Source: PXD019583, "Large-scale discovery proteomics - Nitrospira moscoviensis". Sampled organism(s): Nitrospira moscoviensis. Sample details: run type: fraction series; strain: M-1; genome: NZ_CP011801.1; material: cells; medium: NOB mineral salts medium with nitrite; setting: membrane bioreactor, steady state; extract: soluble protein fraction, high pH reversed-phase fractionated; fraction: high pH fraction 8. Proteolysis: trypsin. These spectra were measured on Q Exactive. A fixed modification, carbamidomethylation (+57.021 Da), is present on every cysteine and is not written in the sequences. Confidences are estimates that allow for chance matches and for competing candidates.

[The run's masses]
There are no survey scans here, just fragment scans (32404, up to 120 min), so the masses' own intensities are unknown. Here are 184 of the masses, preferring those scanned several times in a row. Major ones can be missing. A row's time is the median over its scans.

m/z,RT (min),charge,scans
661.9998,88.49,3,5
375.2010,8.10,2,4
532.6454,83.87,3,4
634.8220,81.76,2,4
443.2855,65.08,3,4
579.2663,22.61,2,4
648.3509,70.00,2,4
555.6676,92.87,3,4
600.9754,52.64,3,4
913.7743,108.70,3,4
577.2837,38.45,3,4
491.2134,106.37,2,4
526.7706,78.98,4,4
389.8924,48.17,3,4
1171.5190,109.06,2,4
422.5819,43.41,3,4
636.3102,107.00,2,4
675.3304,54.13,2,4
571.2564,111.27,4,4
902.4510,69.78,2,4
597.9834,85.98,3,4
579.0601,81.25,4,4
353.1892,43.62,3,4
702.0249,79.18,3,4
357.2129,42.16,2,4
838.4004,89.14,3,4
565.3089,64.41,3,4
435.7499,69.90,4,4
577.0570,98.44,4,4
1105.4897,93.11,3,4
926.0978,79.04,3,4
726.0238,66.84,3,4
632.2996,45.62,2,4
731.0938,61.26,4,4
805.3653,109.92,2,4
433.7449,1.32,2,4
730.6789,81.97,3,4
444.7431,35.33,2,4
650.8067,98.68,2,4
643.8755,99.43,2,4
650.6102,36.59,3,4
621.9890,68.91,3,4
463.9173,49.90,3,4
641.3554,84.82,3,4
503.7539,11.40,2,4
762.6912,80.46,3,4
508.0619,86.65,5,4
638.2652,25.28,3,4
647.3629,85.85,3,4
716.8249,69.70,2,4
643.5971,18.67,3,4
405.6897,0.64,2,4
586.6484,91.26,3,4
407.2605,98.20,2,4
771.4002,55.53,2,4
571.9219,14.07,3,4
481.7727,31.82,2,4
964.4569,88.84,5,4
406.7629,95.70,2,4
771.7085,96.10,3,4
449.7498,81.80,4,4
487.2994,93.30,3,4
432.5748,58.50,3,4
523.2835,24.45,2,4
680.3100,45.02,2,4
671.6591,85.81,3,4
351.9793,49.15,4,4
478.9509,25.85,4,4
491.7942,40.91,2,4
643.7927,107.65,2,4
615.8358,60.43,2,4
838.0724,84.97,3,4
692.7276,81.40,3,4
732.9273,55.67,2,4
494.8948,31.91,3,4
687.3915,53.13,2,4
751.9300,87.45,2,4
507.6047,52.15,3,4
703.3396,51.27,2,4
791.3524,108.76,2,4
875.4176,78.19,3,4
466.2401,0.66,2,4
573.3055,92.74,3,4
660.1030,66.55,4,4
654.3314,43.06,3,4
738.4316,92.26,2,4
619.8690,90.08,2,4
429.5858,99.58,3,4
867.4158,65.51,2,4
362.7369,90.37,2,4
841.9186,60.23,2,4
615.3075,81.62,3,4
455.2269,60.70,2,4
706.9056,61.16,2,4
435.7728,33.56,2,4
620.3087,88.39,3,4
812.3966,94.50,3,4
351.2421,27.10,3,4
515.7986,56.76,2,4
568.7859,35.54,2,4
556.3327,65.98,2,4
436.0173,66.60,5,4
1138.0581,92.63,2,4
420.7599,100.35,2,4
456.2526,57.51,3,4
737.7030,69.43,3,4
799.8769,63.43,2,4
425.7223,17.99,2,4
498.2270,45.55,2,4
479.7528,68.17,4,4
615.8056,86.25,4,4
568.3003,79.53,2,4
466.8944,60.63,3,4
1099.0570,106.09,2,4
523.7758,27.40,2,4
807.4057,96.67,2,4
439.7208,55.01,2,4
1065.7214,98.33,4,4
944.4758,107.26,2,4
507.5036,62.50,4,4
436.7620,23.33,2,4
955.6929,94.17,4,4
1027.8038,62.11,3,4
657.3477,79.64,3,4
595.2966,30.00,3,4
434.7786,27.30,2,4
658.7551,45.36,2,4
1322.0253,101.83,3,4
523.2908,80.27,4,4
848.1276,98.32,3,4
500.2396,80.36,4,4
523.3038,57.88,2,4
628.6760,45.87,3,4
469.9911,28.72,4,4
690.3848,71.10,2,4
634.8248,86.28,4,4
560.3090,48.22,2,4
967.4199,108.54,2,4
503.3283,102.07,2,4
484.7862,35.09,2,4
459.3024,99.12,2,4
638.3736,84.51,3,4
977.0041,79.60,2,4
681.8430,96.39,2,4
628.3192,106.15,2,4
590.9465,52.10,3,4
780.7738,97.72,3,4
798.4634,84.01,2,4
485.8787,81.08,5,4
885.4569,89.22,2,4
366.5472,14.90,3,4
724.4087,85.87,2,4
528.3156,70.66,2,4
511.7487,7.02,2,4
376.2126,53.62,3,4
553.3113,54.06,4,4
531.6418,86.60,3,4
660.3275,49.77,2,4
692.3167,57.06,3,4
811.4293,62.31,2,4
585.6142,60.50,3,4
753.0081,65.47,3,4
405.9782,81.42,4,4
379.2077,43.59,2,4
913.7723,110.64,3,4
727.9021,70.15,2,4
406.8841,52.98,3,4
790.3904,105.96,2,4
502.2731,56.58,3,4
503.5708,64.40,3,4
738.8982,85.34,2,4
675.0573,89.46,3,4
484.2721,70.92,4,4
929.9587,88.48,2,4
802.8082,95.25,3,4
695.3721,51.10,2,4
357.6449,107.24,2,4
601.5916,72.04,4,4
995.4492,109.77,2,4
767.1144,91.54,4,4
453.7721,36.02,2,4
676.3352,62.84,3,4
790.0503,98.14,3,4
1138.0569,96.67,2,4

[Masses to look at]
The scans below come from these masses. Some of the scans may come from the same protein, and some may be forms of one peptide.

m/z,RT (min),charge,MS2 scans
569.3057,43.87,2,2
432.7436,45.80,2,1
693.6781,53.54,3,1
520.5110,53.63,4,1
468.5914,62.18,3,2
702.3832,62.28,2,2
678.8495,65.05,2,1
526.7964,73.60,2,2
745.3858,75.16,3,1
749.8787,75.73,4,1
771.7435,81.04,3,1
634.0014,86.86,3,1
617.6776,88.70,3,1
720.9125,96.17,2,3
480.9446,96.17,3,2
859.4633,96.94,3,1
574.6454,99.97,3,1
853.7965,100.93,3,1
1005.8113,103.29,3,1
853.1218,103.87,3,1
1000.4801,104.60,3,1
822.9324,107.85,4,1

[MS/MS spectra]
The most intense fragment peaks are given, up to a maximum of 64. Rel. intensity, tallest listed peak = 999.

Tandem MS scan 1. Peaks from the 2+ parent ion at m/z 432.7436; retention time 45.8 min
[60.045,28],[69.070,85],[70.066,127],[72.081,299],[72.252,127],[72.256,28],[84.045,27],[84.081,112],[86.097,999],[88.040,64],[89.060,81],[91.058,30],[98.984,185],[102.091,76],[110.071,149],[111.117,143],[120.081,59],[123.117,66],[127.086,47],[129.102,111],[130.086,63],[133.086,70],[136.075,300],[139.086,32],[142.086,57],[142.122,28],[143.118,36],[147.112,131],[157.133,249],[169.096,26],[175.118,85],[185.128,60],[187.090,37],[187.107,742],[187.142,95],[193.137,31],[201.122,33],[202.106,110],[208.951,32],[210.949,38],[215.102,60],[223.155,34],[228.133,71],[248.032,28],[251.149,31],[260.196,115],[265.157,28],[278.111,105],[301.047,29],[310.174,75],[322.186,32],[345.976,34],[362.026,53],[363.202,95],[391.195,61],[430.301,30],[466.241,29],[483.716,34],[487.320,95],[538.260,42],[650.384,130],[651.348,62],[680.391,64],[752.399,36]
Match: DVYGGILK
Estimated probability: 0.99
From: Toluene transporter subunit: membrane component of ABC superfamily (yrbE, A0A0K2G968)
Explained peaks: 147.112 -> y1 +K | 260.196 -> y2 +L | 430.301 -> y4 +GI | 487.320 -> y5 +G | 650.384 -> y6 +Y | 215.102 -> b2 +DV | 129.102 -> y1-H2O | 130.086 -> y1-NH3 | 88.040 -> a1 | 187.107 -> a2 | 228.133 -> internal GGI | 278.111 -> internal YGG | 391.195 -> internal YGGI | 72.081 -> imm. V | 84.081 -> imm. K-NH3 | 86.097 -> imm. L/I | 136.075 -> imm. Y

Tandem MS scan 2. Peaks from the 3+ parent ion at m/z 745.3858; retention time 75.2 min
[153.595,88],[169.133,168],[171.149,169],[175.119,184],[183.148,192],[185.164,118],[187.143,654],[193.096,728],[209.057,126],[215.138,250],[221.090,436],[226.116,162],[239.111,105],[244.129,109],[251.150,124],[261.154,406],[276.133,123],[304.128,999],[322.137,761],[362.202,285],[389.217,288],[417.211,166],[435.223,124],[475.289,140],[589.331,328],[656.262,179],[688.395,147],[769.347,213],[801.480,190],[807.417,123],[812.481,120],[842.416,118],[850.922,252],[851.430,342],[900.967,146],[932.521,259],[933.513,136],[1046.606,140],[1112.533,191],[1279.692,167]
Match: GYTIVSGGTDTHLMLVNLTNK
Estimated probability: 0.99
From: Serine hydroxymethyltransferase (glyA, A0A0K2G6K8)
Explained peaks: 261.154 -> y2 +NK | 362.202 -> y3 +T | 475.289 -> y4 +L | 589.331 -> y5 +N | 688.395 -> y6 +V | 801.480 -> y7 +L | 932.521 -> y8 +M | 807.417 -> y15++ | 850.922 -> y16++ +S | 221.090 -> b2 +GY | 322.137 -> b3 +T | 435.223 -> b4 +I | 244.129 -> y2-NH3 | 842.416 -> y16-NH3++ | 304.128 -> b3-H2O | 417.211 -> b4-H2O | 193.096 -> a2 | 187.143 -> internal TI-CO | 215.138 -> internal TI | 239.111 -> internal TH | 251.150 -> internal HL | 851.430 -> y16++ iso1

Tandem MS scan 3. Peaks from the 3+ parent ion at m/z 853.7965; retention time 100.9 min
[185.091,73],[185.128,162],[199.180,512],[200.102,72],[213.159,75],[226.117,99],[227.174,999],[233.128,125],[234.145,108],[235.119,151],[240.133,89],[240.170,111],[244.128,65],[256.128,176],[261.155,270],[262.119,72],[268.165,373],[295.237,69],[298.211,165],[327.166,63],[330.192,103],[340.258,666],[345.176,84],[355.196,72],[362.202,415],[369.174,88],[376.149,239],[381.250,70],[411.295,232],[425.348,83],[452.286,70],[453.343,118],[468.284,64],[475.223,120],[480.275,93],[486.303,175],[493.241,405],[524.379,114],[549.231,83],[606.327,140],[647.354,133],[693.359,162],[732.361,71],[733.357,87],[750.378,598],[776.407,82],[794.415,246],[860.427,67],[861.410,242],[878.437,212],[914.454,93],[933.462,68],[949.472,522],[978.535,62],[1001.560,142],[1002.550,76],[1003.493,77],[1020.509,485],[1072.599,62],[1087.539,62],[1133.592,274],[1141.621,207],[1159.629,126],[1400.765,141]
Match: LLLIASENFASPAVLAAQGSLMTNK
Estimated probability: 0.99
From: Serine hydroxymethyltransferase (glyA, A0A0K2G6K8)
Explained peaks: 261.155 -> y2 +NK | 362.202 -> y3 +T | 493.241 -> y4 +M | 606.327 -> y5 +L | 693.359 -> y6 +S | 750.378 -> y7 +G | 878.437 -> y8 +Q | 949.472 -> y9 +A | 1020.509 -> y10 +A | 1133.592 -> y11 +L | 227.174 -> b2 +LL | 340.258 -> b3 +L | 453.343 -> b4 +I | 524.379 -> b5 +A | 1001.560 -> b9 | 1072.599 -> b10 +A | 1159.629 -> b11 +S | 244.128 -> y2-NH3 | 345.176 -> y3-NH3 | 732.361 -> y7-H2O | 733.357 -> y7-NH3 | 860.427 -> y8-H2O | 861.410 -> y8-NH3 | 1141.621 -> b11-H2O | 199.180 -> a2 | 425.348 -> a4 | 185.091 -> internal SP | 185.128 -> internal IA | 200.102 -> internal AQ | 213.159 -> internal VL | 256.128 -> internal ASP | 262.119 -> internal NF | 268.165 -> internal PAV | 298.211 -> internal LIA | 327.166 -> internal ASPA | 355.196 -> internal SPAV | 381.250 -> internal PAVL | 411.295 -> internal LLIA | 452.286 -> internal PAVLA

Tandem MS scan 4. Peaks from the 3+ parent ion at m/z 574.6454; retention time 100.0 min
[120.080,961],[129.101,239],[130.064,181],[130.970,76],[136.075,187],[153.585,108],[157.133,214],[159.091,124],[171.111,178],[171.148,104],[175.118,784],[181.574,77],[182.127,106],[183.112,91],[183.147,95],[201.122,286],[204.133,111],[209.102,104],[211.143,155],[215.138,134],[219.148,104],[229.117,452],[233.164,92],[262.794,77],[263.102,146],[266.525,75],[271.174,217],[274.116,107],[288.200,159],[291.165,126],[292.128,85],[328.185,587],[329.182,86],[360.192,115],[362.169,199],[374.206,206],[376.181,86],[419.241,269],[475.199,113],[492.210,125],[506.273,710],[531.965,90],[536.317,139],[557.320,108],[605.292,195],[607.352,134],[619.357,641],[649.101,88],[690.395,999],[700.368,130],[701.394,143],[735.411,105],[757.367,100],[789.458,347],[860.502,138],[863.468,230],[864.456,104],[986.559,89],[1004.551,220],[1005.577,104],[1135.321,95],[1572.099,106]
Match: FGSEALLGSAVALSMIR
Estimated probability: 0.99
From: Toluene transporter subunit: membrane component of ABC superfamily (yrbE, A0A0K2G968)
Explained peaks: 175.118 -> y1 +R | 288.200 -> y2 +I | 419.241 -> y3 +M | 506.273 -> y4 +S | 619.357 -> y5 +L | 690.395 -> y6 +A | 789.458 -> y7 +V | 860.502 -> y8 +A | 1004.551 -> y10 +GS | 292.128 -> b3 +FGS | 492.210 -> b5 +EA | 605.292 -> b6 +L | 271.174 -> y2-NH3 | 607.352 -> y12-NH3++ | 274.116 -> b3-H2O | 700.368 -> b7-H2O | 171.111 -> internal LG | 183.112 -> internal LS-H2O | 201.122 -> internal LS | 329.182 -> internal LGSA | 120.080 -> imm. F

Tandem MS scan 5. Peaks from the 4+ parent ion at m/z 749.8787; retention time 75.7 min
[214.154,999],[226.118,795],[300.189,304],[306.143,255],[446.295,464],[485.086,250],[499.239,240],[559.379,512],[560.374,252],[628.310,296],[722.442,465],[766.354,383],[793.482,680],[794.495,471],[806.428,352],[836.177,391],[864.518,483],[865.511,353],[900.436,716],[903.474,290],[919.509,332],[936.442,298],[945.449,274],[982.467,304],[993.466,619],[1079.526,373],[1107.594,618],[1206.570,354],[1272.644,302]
Match: QIFGAEHVNVQPHSGSQANMAAYLSVLK
Estimated probability: 0.60
From: Serine hydroxymethyltransferase (glyA, A0A0K2G6K8), if the peptide is right
Explained peaks: 446.295 -> y4 | 559.379 -> y5 +L | 722.442 -> y6 +Y | 793.482 -> y7 +A | 864.518 -> y8 +A | 628.310 -> b6-H2O | 766.354 -> b7-NH3 | 214.154 -> a2 | 226.118 -> internal QP | 300.189 -> internal LSV | 306.143 -> internal AAY

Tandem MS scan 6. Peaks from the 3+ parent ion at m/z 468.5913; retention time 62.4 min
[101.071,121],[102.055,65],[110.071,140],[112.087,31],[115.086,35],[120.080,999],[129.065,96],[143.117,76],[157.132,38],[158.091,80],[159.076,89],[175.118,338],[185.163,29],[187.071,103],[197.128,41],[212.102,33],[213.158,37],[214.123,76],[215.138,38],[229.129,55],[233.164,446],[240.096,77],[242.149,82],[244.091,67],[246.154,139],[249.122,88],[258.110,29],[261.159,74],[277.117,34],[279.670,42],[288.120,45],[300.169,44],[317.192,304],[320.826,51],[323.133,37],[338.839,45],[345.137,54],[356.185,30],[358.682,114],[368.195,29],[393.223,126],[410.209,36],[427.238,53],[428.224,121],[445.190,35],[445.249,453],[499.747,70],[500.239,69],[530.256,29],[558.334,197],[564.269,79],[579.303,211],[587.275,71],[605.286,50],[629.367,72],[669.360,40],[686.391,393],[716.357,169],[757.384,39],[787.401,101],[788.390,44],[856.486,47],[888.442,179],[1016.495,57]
Match: FLTGEGIGALQAAR
Estimated probability: 0.99
From: Putative Cytochrome c (NITMOv2_0739, A0A0K2G8B3)
Explained peaks: 175.118 -> y1 +R | 246.154 -> y2 +A | 317.192 -> y3 +A | 445.249 -> y4 +Q | 558.334 -> y5 +L | 279.670 -> y5++ | 629.367 -> y6 +A | 686.391 -> y7 +G | 261.159 -> b2 +FL | 605.286 -> b6 | 158.091 -> y1-NH3 | 229.129 -> y2-NH3 | 300.169 -> y3-NH3 | 427.238 -> y4-H2O | 428.224 -> y4-NH3 | 669.360 -> y7-NH3 | 530.256 -> b5-H2O | 587.275 -> b6-H2O | 757.384 -> b8-H2O | 233.164 -> a2 | 129.065 -> internal GA | 159.076 -> internal TG | 187.071 -> internal GE | 197.128 -> internal LT-H2O | 215.138 -> internal LT | 242.149 -> internal LQ | 244.091 -> internal GEG | 288.120 -> internal TGE | 345.137 -> internal TGEG | 101.071 -> imm. Q | 102.055 -> imm. E | 112.087 -> imm. R-NH3 | 120.080 -> imm. F
Probable co-eluting peptide: LFEQTAHWFAR [z=3] - 393.223 -> y3 | 579.303 -> y4 | 716.357 -> y5 | 787.401 -> y6 | 888.442 -> y7 | 1016.495 -> y8

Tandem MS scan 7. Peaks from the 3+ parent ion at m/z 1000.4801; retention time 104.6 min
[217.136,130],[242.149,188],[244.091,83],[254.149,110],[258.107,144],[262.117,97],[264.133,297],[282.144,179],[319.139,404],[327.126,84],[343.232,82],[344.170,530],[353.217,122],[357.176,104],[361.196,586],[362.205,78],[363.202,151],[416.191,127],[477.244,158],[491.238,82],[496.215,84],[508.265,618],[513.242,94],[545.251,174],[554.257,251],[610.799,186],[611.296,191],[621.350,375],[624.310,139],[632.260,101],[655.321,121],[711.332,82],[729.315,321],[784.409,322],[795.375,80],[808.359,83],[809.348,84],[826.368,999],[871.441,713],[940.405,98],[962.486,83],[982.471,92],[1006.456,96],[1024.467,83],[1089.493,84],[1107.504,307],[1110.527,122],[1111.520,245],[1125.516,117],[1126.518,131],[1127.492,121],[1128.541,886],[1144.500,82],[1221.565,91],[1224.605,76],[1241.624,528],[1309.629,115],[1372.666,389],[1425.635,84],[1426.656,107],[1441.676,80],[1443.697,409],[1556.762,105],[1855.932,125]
Match: GFNPPPANFSDPTTIAMLQESYLFWR
Estimated probability: 0.99
From: Putative Cytochrome c (NITMOv2_0739, A0A0K2G8B3)
Explained peaks: 361.196 -> y2 +WR | 508.265 -> y3 +F | 621.350 -> y4 +L | 784.409 -> y5 +Y | 871.441 -> y6 +S | 1128.541 -> y8 +QE | 1241.624 -> y9 +L | 1372.666 -> y10 +M | 1443.697 -> y11 +A | 1855.932 -> y15 | 319.139 -> b3 +GFN | 416.191 -> b4 +P | 513.242 -> b5 +P | 795.375 -> b8 +PAN | 1144.500 -> b11 +FSD | 344.170 -> y2-NH3 | 491.238 -> y3-NH3 | 982.471 -> y7-H2O | 1110.527 -> y8-H2O | 1111.520 -> y8-NH3 | 1224.605 -> y9-NH3 | 496.215 -> b5-NH3 | 1425.635 -> b14-H2O | 242.149 -> internal LQ | 258.107 -> internal QE | 262.117 -> internal FN | 363.202 -> internal PPPA | 477.244 -> internal PPPAN | 624.310 -> internal PPPANF | 632.260 -> internal PANFSD

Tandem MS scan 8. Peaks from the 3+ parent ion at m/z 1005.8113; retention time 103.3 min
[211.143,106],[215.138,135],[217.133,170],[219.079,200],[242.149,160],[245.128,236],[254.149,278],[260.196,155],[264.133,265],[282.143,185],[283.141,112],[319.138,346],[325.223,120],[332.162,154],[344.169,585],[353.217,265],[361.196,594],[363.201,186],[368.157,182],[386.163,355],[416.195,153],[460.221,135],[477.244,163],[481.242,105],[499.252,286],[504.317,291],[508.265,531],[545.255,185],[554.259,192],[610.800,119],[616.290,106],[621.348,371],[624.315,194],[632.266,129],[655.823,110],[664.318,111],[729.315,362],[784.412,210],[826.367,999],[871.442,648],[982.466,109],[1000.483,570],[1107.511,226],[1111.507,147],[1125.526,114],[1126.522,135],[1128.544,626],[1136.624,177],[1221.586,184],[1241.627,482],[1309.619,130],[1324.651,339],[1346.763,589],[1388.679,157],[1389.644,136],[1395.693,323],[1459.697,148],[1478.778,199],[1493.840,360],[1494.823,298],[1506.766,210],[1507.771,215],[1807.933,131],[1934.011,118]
Compared with scan 7, this peptide measures about 15.99 Da heavier. The peaks in common include that scan's b4, y2, y3, y4, y5, y6, y8 and y9. Moved by the same mass: that scan's y11 to 1459.697.
Match: GFNPPPANFSDPTTIAM(+15.99)LQESYLFWR
Estimated probability: 0.90
From: Putative Cytochrome c (NITMOv2_0739, A0A0K2G8B3)
Explained peaks: 361.196 -> y2 +WR | 508.265 -> y3 +F | 621.348 -> y4 +L | 784.412 -> y5 +Y | 871.442 -> y6 +S | 1000.483 -> y7 +E | 1128.544 -> y8 +Q | 1241.627 -> y9 +L | 1459.697 -> y11 +AM(+15.99) | 319.138 -> b3 +GFN | 416.195 -> b4 +P | 344.169 -> y2-NH3 | 982.466 -> y7-H2O | 1111.507 -> y8-NH3 | 1395.693 -> y11-CH4SO | 1807.933 -> y15-CH4SO | 283.141 -> internal PAN | 332.162 -> internal IAM(+15.99) | 363.201 -> internal PPPA | 460.221 -> internal AM(+15.99)LQ | 477.244 -> internal PPPAN | 624.315 -> internal PPPANF | 632.266 -> internal PANFSD

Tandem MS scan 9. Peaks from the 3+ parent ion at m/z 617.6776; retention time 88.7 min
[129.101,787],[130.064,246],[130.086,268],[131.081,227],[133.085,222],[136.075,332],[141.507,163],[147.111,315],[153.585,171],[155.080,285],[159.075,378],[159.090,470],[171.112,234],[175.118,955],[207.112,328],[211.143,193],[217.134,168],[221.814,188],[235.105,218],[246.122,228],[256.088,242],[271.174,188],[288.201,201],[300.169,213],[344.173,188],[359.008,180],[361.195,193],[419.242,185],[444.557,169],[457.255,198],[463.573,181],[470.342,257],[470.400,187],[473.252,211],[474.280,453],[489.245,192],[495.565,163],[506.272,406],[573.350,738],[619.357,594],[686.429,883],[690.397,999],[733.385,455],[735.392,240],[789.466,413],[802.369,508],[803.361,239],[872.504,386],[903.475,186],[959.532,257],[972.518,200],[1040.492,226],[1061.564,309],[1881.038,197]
Match: KFGSEALLGSAVALSMIR as its M+1 isotope
Estimated probability: 0.90
From: Toluene transporter subunit: membrane component of ABC superfamily (yrbE, A0A0K2G968)
Explained peaks: 175.118 -> y1 +R | 288.201 -> y2 +I | 419.242 -> y3 +M | 506.272 -> y4 +S | 619.357 -> y5 +L | 690.397 -> y6 +A | 789.466 -> y7 +V | 733.385 -> b7 | 1061.564 -> b11 | 271.174 -> y2-NH3 | 489.245 -> y4-NH3 | 972.518 -> b10-H2O

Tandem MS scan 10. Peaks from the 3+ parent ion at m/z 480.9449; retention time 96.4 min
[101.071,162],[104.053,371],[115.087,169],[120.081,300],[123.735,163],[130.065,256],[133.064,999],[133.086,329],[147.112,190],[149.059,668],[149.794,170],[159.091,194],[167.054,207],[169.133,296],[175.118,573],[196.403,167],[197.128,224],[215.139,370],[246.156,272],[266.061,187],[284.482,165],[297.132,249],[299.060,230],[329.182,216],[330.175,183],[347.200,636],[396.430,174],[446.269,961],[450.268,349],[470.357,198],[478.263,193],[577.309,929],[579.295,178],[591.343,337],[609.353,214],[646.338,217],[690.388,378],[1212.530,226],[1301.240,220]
Match: ELGPVLAALMVTAR
Estimated probability: 0.99
From: Toluene transporter subunit: membrane component of ABC superfamily (yrbE, A0A0K2G968)
Explained peaks: 175.118 -> y1 +R | 246.156 -> y2 +A | 347.200 -> y3 +T | 446.269 -> y4 +V | 577.309 -> y5 +M | 690.388 -> y6 +L | 609.353 -> b6 | 330.175 -> y3-NH3 | 478.263 -> b5-H2O | 591.343 -> b6-H2O | 215.139 -> a2 | 169.133 -> internal PV-CO | 197.128 -> internal PV | 104.053 -> imm. M

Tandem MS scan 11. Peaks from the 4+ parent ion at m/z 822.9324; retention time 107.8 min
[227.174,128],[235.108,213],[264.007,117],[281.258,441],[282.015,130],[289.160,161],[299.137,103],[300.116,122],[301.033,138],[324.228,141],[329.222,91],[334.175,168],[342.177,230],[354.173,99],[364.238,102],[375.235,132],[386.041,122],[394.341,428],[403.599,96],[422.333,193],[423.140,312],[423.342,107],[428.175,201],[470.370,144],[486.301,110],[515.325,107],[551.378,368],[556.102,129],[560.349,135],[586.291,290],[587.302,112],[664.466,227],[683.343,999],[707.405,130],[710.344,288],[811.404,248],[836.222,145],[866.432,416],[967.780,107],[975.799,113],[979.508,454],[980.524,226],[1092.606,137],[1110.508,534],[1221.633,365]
Match: YAVLLLFPLLVGWQTFGSTAPSDQPPAENR as its M+1 isotope
Estimated probability: 0.90
From: Putative Cytochrome c (NITMOv2_0739, A0A0K2G8B3)
Explained peaks: 289.160 -> y2 +NR | 586.291 -> y5 +PAE | 683.343 -> y6 +P | 342.177 -> y6++ | 811.404 -> y7 +Q | 1110.508 -> y10 +PSD | 235.108 -> b2 +YA | 334.175 -> b3 +V | 560.349 -> b5 +LL | 300.116 -> internal PSD | 324.228 -> internal PLL | 428.175 -> internal PSDQ

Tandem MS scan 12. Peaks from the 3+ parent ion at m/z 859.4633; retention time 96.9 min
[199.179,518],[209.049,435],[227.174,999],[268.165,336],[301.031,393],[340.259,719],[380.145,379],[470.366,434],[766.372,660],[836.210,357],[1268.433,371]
Match: LLLIASENFASPAVLAAQGSLM(+15.99)TNK as its M+1 isotope
Estimated probability: 0.60
From: Serine hydroxymethyltransferase (glyA, A0A0K2G6K8), if the peptide is right
Explained peaks: 766.372 -> y7 | 227.174 -> b2 +LL | 340.259 -> b3 +L | 199.179 -> a2 | 268.165 -> internal PAV

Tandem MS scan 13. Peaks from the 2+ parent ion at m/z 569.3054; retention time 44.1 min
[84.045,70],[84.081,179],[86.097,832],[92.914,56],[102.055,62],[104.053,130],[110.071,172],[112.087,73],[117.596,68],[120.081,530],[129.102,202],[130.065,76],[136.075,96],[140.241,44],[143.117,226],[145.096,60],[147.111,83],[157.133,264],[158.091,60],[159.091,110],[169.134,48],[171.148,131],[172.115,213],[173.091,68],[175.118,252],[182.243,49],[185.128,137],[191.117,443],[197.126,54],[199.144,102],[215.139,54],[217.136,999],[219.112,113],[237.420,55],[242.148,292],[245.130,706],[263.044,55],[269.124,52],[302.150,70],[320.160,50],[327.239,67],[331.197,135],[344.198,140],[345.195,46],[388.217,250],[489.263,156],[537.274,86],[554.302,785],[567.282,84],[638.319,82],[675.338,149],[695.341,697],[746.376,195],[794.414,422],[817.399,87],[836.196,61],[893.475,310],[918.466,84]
Match: MIVVGASAYAR
Estimated probability: 0.99
From: Serine hydroxymethyltransferase (glyA, A0A0K2G6K8)
Explained peaks: 175.118 -> y1 +R | 567.282 -> y5 | 638.319 -> y6 +A | 695.341 -> y7 +G | 794.414 -> y8 +V | 893.475 -> y9 +V | 245.130 -> b2 +MI | 344.198 -> b3 +V | 158.091 -> y1-NH3 | 217.136 -> a2 | 171.148 -> internal VV-CO | 199.144 -> internal VV | 86.097 -> imm. L/I | 104.053 -> imm. M | 112.087 -> imm. R-NH3 | 136.075 -> imm. Y
Probable co-eluting peptide: AFTAAWTGPSK [z=2] - 147.111 -> y1 | 219.112 -> b2 | 320.160 -> b3 | 331.197 -> y3 | 388.217 -> y4 | 489.263 -> y5 | 675.338 -> y6 | 746.376 -> y7 | 918.466 -> y9

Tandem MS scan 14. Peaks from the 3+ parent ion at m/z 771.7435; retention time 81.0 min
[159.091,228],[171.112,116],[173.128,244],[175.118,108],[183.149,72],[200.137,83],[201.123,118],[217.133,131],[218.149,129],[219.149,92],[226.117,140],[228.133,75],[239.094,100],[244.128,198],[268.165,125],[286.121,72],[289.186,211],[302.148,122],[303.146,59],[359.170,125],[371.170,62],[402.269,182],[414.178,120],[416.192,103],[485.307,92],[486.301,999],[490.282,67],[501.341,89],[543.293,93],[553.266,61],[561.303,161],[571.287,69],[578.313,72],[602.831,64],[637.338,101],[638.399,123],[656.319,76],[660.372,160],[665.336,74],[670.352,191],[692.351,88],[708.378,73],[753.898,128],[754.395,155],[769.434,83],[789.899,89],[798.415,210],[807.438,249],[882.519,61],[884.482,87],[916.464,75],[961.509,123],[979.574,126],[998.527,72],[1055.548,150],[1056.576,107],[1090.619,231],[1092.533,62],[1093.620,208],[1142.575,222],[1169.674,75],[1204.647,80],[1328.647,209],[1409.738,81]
Match: AVDKFVFPGMQGGPLMHVIAAK
Estimated probability: 0.99
From: Serine hydroxymethyltransferase (glyA, A0A0K2G6K8)
Explained peaks: 218.149 -> y2 +AK | 289.186 -> y3 +A | 402.269 -> y4 +I | 501.341 -> y5 +V | 638.399 -> y6 +H | 769.434 -> y7 +M | 882.519 -> y8 +L | 979.574 -> y9 +P | 490.282 -> y9++ | 1093.620 -> y11 +GG | 1409.738 -> y14 +GMQ | 753.898 -> y15++ +P | 171.112 -> b2 +AV | 561.303 -> b5 +DKF | 660.372 -> b6 +V | 807.438 -> b7 +F | 961.509 -> b9 +PG | 1092.533 -> b10 +M | 200.137 -> y2-H2O | 201.123 -> y2-NH3 | 1204.647 -> y12-NH3 | 602.831 -> y12-NH3++ | 543.293 -> b5-H2O | 268.165 -> internal GPL | 286.121 -> internal PGM | 302.148 -> internal FPG | 414.178 -> internal PGMQ | 578.313 -> internal PLMHV | 754.395 -> y15++ iso1

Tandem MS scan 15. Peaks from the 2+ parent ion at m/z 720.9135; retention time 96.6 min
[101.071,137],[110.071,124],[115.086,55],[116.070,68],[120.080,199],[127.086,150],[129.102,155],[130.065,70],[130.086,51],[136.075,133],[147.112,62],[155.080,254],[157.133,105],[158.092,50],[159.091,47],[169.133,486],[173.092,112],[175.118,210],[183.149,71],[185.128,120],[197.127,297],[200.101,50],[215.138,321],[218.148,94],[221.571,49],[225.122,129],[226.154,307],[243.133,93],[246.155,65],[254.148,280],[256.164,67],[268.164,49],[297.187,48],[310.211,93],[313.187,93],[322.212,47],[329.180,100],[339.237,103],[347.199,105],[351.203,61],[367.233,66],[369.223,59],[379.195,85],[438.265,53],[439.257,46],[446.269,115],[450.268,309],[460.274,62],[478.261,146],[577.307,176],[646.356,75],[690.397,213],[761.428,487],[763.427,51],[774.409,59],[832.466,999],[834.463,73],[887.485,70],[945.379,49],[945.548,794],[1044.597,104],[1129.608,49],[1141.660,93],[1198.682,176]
Same neutral mass as scan 10, at another charge and at about the same time. Shared peaks include that scan's y1, y2, y3, y4, y5 and y6.
Match: ELGPVLAALMVTAR
Estimated probability: 0.99
From: Toluene transporter subunit: membrane component of ABC superfamily (yrbE, A0A0K2G968)
Explained peaks: 175.118 -> y1 +R | 246.155 -> y2 +A | 347.199 -> y3 +T | 446.269 -> y4 +V | 577.307 -> y5 +M | 690.397 -> y6 +L | 761.428 -> y7 +A | 832.466 -> y8 +A | 945.548 -> y9 +L | 1141.660 -> y11 +PV | 1198.682 -> y12 +G | 243.133 -> b2 +EL | 158.092 -> y1-NH3 | 225.122 -> b2-H2O | 379.195 -> b4-H2O | 478.261 -> b5-H2O | 215.138 -> a2 | 127.086 -> internal GP-CO | 155.080 -> internal GP | 157.133 -> internal LA-CO | 169.133 -> internal PV-CO | 173.092 -> internal TA | 185.128 -> internal LA | 197.127 -> internal PV | 254.148 -> internal GPV | 256.164 -> internal LAA | 268.164 -> internal LGP | 310.211 -> internal PVL | 367.233 -> internal LGPV

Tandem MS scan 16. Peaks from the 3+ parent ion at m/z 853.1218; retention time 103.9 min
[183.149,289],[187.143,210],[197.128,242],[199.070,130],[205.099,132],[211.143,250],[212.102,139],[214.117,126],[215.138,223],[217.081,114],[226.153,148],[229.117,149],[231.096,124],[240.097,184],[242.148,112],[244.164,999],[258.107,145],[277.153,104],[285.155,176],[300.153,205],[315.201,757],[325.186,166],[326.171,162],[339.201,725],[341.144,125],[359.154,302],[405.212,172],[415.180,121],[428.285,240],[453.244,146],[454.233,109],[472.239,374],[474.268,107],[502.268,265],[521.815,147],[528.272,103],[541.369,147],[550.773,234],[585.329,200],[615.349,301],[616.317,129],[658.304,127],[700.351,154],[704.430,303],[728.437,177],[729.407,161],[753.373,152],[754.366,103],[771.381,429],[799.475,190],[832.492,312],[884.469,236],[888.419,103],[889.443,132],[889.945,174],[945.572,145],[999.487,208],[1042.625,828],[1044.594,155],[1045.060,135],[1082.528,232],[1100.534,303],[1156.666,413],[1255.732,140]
Match: ITEQIDALDTMAVNPLQYLIAPK
Estimated probability: 0.99
From: Toluene transporter subunit: membrane component of ABC superfamily (yrbE, A0A0K2G968)
Explained peaks: 244.164 -> y2 +PK | 315.201 -> y3 +A | 428.285 -> y4 +I | 541.369 -> y5 +L | 704.430 -> y6 +Y | 832.492 -> y7 +Q | 945.572 -> y8 +L | 1042.625 -> y9 +P | 521.815 -> y9++ | 1156.666 -> y10 +N | 1255.732 -> y11 +V | 729.407 -> y13++ +MA | 215.138 -> b2 +IT | 472.239 -> b4 +EQ | 585.329 -> b5 +I | 700.351 -> b6 +D | 771.381 -> b7 +A | 884.469 -> b8 +L | 999.487 -> b9 +D | 1100.534 -> b10 +T | 226.153 -> y2-H2O | 197.128 -> b2-H2O | 326.171 -> b3-H2O | 454.233 -> b4-H2O | 753.373 -> b7-H2O | 754.366 -> b7-NH3 | 1082.528 -> b10-H2O | 187.143 -> a2 | 183.149 -> internal PL-CO | 199.070 -> internal DT-H2O | 211.143 -> internal PL | 212.102 -> internal NP | 214.117 -> internal VN | 217.081 -> internal DT | 229.117 -> internal ID | 231.096 -> internal TE | 240.097 -> internal EQ-H2O | 242.148 -> internal QI | 258.107 -> internal EQ | 277.153 -> internal YL | 285.155 -> internal AVN | 300.153 -> internal IDA | 325.186 -> internal NPL | 339.201 -> internal PLQ | 341.144 -> internal TEQ-H2O | 359.154 -> internal TEQ | 405.212 -> internal LQY | 415.180 -> internal DALD | 453.244 -> internal NPLQ | 615.349 -> internal PLQYL

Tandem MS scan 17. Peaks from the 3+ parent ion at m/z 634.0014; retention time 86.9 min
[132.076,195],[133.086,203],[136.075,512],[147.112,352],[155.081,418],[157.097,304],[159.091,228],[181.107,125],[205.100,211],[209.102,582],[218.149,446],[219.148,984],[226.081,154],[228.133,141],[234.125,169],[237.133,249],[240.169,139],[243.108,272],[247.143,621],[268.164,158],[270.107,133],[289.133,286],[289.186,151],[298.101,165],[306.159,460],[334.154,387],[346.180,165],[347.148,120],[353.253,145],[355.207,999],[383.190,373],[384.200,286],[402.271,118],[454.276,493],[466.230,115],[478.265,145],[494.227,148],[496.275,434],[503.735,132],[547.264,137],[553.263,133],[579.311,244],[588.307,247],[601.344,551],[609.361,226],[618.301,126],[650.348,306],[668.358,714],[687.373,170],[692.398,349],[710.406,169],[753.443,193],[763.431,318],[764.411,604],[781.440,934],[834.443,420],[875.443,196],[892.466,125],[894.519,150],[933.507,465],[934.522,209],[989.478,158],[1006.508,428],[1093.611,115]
Compared with scan 14, the neutral mass is about 413.23 Da lighter. Shared peaks include scan 14's y2, y3, y4 and y11. Shifted by that mass: scan 14's b6 to 247.143 (b2 here).
Match: FVFPGMQGGPLMHVIAAK
Estimated probability: 0.90
From: Serine hydroxymethyltransferase (glyA, A0A0K2G6K8)
Explained peaks: 147.112 -> y1 +K | 218.149 -> y2 +A | 289.186 -> y3 +A | 402.271 -> y4 +I | 1093.611 -> y11 | 247.143 -> b2 +FV | 219.148 -> a2

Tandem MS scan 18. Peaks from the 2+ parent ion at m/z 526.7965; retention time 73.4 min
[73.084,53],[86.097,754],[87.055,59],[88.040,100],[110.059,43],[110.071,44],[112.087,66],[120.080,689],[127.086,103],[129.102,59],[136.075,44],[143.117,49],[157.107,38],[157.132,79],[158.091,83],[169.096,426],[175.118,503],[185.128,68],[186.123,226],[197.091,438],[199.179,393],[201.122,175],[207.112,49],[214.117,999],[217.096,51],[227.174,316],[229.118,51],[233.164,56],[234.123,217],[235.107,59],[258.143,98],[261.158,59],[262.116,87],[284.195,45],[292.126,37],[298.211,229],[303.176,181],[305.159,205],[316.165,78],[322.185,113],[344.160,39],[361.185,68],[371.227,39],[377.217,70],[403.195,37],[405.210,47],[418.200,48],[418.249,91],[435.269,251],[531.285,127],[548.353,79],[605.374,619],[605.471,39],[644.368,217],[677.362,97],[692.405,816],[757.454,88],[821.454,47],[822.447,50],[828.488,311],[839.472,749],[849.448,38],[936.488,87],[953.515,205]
Match: VNFSGILFR
Estimated probability: 0.99
From: Serine hydroxymethyltransferase (glyA, A0A0K2G6K8)
Explained peaks: 175.118 -> y1 +R | 322.185 -> y2 +F | 435.269 -> y3 +L | 548.353 -> y4 +I | 605.374 -> y5 +G | 692.405 -> y6 +S | 839.472 -> y7 +F | 953.515 -> y8 +N | 214.117 -> b2 +VN | 361.185 -> b3 +F | 157.107 -> y1-H2O | 158.091 -> y1-NH3 | 305.159 -> y2-NH3 | 822.447 -> y7-NH3 | 936.488 -> y8-NH3 | 197.091 -> b2-NH3 | 344.160 -> b3-NH3 | 186.123 -> a2 | 199.179 -> internal IL-CO | 207.112 -> internal FS-CO | 217.096 -> internal FS-H2O | 227.174 -> internal IL | 233.164 -> internal LF-CO | 234.123 -> internal NF-CO | 235.107 -> internal FS | 258.143 -> internal SGI | 261.158 -> internal LF | 262.116 -> internal NF | 284.195 -> internal GIL | 292.126 -> internal FSG | 371.227 -> internal SGIL | 405.210 -> internal FSGI | 86.097 -> imm. L/I | 87.055 -> imm. N | 112.087 -> imm. R-NH3 | 120.080 -> imm. F

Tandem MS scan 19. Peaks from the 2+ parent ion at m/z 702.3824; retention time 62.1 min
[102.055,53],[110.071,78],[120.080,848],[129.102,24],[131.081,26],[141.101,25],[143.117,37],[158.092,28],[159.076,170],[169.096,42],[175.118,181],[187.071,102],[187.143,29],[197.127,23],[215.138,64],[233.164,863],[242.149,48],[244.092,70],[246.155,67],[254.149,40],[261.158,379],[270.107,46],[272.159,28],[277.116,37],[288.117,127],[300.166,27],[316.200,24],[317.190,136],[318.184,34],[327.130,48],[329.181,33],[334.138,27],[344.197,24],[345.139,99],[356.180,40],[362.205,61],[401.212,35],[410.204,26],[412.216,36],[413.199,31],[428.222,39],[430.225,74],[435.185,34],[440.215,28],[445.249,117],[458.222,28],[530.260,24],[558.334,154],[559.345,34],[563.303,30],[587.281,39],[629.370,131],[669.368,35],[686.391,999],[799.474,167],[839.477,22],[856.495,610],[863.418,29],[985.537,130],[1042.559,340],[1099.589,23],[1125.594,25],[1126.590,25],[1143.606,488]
The same neutral mass as scan 6, at another charge and at about the same time. Shared peaks include that scan's b2, y1, y2, y3, y4, y5, y6 and y7.
Match: FLTGEGIGALQAAR
Estimated probability: 0.99
From: Putative Cytochrome c (NITMOv2_0739, A0A0K2G8B3)
Explained peaks: 175.118 -> y1 +R | 246.155 -> y2 +A | 317.190 -> y3 +A | 445.249 -> y4 +Q | 558.334 -> y5 +L | 629.370 -> y6 +A | 686.391 -> y7 +G | 799.474 -> y8 +I | 856.495 -> y9 +G | 985.537 -> y10 +E | 1042.559 -> y11 +G | 1143.606 -> y12 +T | 261.158 -> b2 +FL | 362.205 -> b3 +T | 158.092 -> y1-NH3 | 300.166 -> y3-NH3 | 428.222 -> y4-NH3 | 669.368 -> y7-NH3 | 839.477 -> y9-NH3 | 1125.594 -> y12-H2O | 1126.590 -> y12-NH3 | 563.303 -> y12-H2O++ | 344.197 -> b3-H2O | 401.212 -> b4-H2O | 530.260 -> b5-H2O | 587.281 -> b6-H2O | 233.164 -> a2 | 131.081 -> internal TG-CO | 159.076 -> internal TG | 187.071 -> internal GE | 187.143 -> internal LT-CO | 197.127 -> internal LT-H2O | 215.138 -> internal LT | 242.149 -> internal LQ | 244.092 -> internal GEG | 254.149 -> internal LTG-H2O | 270.107 -> internal TGE-H2O | 272.159 -> internal LTG | 288.117 -> internal TGE | 345.139 -> internal TGEG | 102.055 -> imm. E | 120.080 -> imm. F

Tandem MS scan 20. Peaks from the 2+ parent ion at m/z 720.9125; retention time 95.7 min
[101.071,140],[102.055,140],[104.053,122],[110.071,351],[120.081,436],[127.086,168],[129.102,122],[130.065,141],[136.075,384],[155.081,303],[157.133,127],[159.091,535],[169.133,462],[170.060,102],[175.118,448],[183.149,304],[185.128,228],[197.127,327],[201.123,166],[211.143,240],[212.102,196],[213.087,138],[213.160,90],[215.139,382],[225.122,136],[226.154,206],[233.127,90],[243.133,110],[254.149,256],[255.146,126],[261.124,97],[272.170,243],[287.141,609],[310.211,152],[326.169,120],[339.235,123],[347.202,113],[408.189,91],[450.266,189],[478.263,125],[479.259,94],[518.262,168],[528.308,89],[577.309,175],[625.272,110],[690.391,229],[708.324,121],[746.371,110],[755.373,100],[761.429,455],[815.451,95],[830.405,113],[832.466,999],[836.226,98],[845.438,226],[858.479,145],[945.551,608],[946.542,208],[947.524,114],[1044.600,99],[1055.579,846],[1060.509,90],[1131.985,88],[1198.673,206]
Same precursor as scan 15. Shared peaks include that scan's b2, y1, y3, y5, y6, y7, y8 and y9.
Match: ELGPVLAALMVTAR
Estimated probability: 0.99
From: Toluene transporter subunit: membrane component of ABC superfamily (yrbE, A0A0K2G968)
Explained peaks: 175.118 -> y1 +R | 347.202 -> y3 +TA | 577.309 -> y5 +MV | 690.391 -> y6 +L | 761.429 -> y7 +A | 832.466 -> y8 +A | 945.551 -> y9 +L | 243.133 -> b2 +EL | 225.122 -> b2-H2O | 478.263 -> b5-H2O | 102.055 -> a1 | 215.139 -> a2 | 254.149 -> internal GPV | 310.211 -> internal PVL | 104.053 -> imm. M

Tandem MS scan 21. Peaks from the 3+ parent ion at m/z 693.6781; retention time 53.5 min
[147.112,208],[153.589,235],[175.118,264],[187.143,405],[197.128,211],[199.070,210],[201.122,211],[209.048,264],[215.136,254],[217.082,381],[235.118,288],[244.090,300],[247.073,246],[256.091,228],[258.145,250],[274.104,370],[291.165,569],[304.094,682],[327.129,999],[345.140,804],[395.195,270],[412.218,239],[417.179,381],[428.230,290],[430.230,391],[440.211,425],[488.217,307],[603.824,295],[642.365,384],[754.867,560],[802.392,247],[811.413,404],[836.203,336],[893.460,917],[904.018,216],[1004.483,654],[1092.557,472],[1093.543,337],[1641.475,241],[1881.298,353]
Match: AGDTILGMDLAQGGHLTHGSK
Estimated probability: 0.99
From: Serine hydroxymethyltransferase (glyA, A0A0K2G6K8)
Explained peaks: 147.112 -> y1 +K | 291.165 -> y3 +GS | 428.230 -> y4 +H | 642.365 -> y6 +LT | 893.460 -> y9 +GGH | 1092.557 -> y11 +AQ | 754.867 -> y15++ | 811.413 -> y16++ +L | 1004.483 -> y20++ | 244.090 -> b3 +AGD | 345.140 -> b4 +T | 802.392 -> y16-H2O++ | 327.129 -> b4-H2O | 440.211 -> b5-H2O | 199.070 -> internal DT-H2O | 217.082 -> internal DT | 247.073 -> internal MD | 256.091 -> internal GDT-H2O | 274.104 -> internal GDT | 304.094 -> internal GMD | 417.179 -> internal LGMD

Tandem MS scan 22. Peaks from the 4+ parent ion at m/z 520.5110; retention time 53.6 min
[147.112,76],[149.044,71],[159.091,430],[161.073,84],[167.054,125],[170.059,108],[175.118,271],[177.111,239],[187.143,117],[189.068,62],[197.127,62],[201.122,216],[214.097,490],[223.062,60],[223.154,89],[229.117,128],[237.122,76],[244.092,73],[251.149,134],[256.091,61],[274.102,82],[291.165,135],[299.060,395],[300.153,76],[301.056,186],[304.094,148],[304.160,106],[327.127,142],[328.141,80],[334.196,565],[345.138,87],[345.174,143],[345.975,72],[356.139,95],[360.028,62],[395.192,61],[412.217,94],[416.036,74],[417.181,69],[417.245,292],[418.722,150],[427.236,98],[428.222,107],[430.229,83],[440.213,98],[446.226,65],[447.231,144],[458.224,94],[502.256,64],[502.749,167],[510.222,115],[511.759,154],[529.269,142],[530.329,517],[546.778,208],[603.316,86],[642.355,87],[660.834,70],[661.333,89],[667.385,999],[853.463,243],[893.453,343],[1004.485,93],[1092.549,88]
The same neutral mass as scan 21, at another charge and at about the same time. The peaks in common include that scan's b4, y1, y3, y4, y6, y9, y11 and y20++.
Match: AGDTILGMDLAQGGHLTHGSK
Estimated probability: 0.99
From: Serine hydroxymethyltransferase (glyA, A0A0K2G6K8)
Explained peaks: 147.112 -> y1 +K | 291.165 -> y3 +GS | 428.222 -> y4 +H | 529.269 -> y5 +T | 642.355 -> y6 +L | 418.722 -> y8++ +GH | 893.453 -> y9 +G | 447.231 -> y9++ | 1092.549 -> y11 +AQ | 546.778 -> y11++ | 603.316 -> y12++ +L | 660.834 -> y13++ +D | 1004.485 -> y20++ | 244.092 -> b3 +AGD | 345.138 -> b4 +T | 458.224 -> b5 +I | 502.256 -> y10-H2O++ | 502.749 -> y10-NH3++ | 327.127 -> b4-H2O | 440.213 -> b5-H2O | 430.229 -> a5 | 256.091 -> internal GDT-H2O | 274.102 -> internal GDT | 300.153 -> internal DLA | 304.094 -> internal GMD | 417.181 -> internal LGMD | 661.333 -> y13++ iso1

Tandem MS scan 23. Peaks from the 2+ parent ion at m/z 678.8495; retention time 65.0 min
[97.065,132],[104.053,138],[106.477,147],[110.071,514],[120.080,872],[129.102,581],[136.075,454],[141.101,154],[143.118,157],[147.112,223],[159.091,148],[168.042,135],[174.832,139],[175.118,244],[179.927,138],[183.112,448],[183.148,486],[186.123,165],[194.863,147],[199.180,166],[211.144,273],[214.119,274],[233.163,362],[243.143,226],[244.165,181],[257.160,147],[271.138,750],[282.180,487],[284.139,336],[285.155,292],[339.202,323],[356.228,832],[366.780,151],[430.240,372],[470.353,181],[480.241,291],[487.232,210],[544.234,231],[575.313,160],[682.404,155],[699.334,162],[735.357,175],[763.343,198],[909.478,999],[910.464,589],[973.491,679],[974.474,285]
Match: GGVGLPIEGM(+15.99)PWK
Estimated probability: 0.99
From: Putative Cytochrome c (NITMOv2_0739, A0A0K2G8B3)
Explained peaks: 147.112 -> y1 +K | 430.240 -> y3 +PW | 763.343 -> y6 +EGM(+15.99) | 973.491 -> y8 +PI | 214.119 -> b3 +GGV | 271.138 -> b4 +G | 129.102 -> y1-H2O | 909.478 -> y8-CH4SO | 186.123 -> a3 | 243.143 -> a4 | 104.053 -> imm. M | 159.091 -> imm. W

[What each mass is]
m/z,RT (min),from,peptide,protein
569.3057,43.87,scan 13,MIVVGASAYAR,glyA
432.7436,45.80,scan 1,DVYGGILK,yrbE
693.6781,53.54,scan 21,AGDTILGMDLAQGGHLTHGSK,glyA
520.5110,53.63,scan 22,AGDTILGMDLAQGGHLTHGSK,glyA
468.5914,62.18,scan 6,FLTGEGIGALQAAR,Putative Cytochrome c (A0A0K2G8B3)
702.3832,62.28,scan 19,FLTGEGIGALQAAR,Putative Cytochrome c (A0A0K2G8B3)
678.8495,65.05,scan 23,GGVGLPIEGM(+15.99)PWK,Putative Cytochrome c (A0A0K2G8B3)
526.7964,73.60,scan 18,VNFSGILFR,glyA
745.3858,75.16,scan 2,GYTIVSGGTDTHLMLVNLTNK,glyA
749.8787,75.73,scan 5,QIFGAEHVNVQPHSGSQANMAAYLSVLK (uncertain),"glyA, if the peptide is right"
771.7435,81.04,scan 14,AVDKFVFPGMQGGPLMHVIAAK,glyA
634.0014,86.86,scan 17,FVFPGMQGGPLMHVIAAK,glyA
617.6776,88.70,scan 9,KFGSEALLGSAVALSMIR as its M+1 isotope,yrbE
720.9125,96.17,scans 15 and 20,ELGPVLAALMVTAR,yrbE
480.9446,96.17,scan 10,ELGPVLAALMVTAR,yrbE
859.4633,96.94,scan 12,LLLIASENFASPAVLAAQGSLM(+15.99)TNK as its M+1 isotope (uncertain),"glyA, if the peptide is right"
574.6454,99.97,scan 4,FGSEALLGSAVALSMIR,yrbE
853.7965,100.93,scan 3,LLLIASENFASPAVLAAQGSLMTNK,glyA
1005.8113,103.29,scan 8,GFNPPPANFSDPTTIAM(+15.99)LQESYLFWR,Putative Cytochrome c (A0A0K2G8B3)
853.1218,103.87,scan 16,ITEQIDALDTMAVNPLQYLIAPK,yrbE
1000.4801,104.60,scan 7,GFNPPPANFSDPTTIAMLQESYLFWR,Putative Cytochrome c (A0A0K2G8B3)
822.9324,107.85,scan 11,YAVLLLFPLLVGWQTFGSTAPSDQPPAENR as its M+1 isotope,Putative Cytochrome c (A0A0K2G8B3)

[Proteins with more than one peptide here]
- Scans 1, 4, 9, 10, 15, 16 and 20: 5 peptides of Toluene transporter subunit: membrane component of ABC superfamily (yrbE, A0A0K2G968). These scans cover residues 79-110, 124-146 and 196-203 of its 256 residues.
- Scans 2, 3, 13, 14, 17, 18, 21 and 22: 7 peptides of Serine hydroxymethyltransferase (glyA, A0A0K2G6K8). These scans cover residues 33-57, 115-144, 173-183, 252-273 and 307-327 of its 420 residues. Scans 5 and 12 may belong here too.
- Scans 6, 7, 8, 11, 19 and 23: 4 peptides of Putative Cytochrome c (NITMOv2_0739, A0A0K2G8B3). These scans cover residues 69-112, 164-189 and 193-205 of its 239 residues.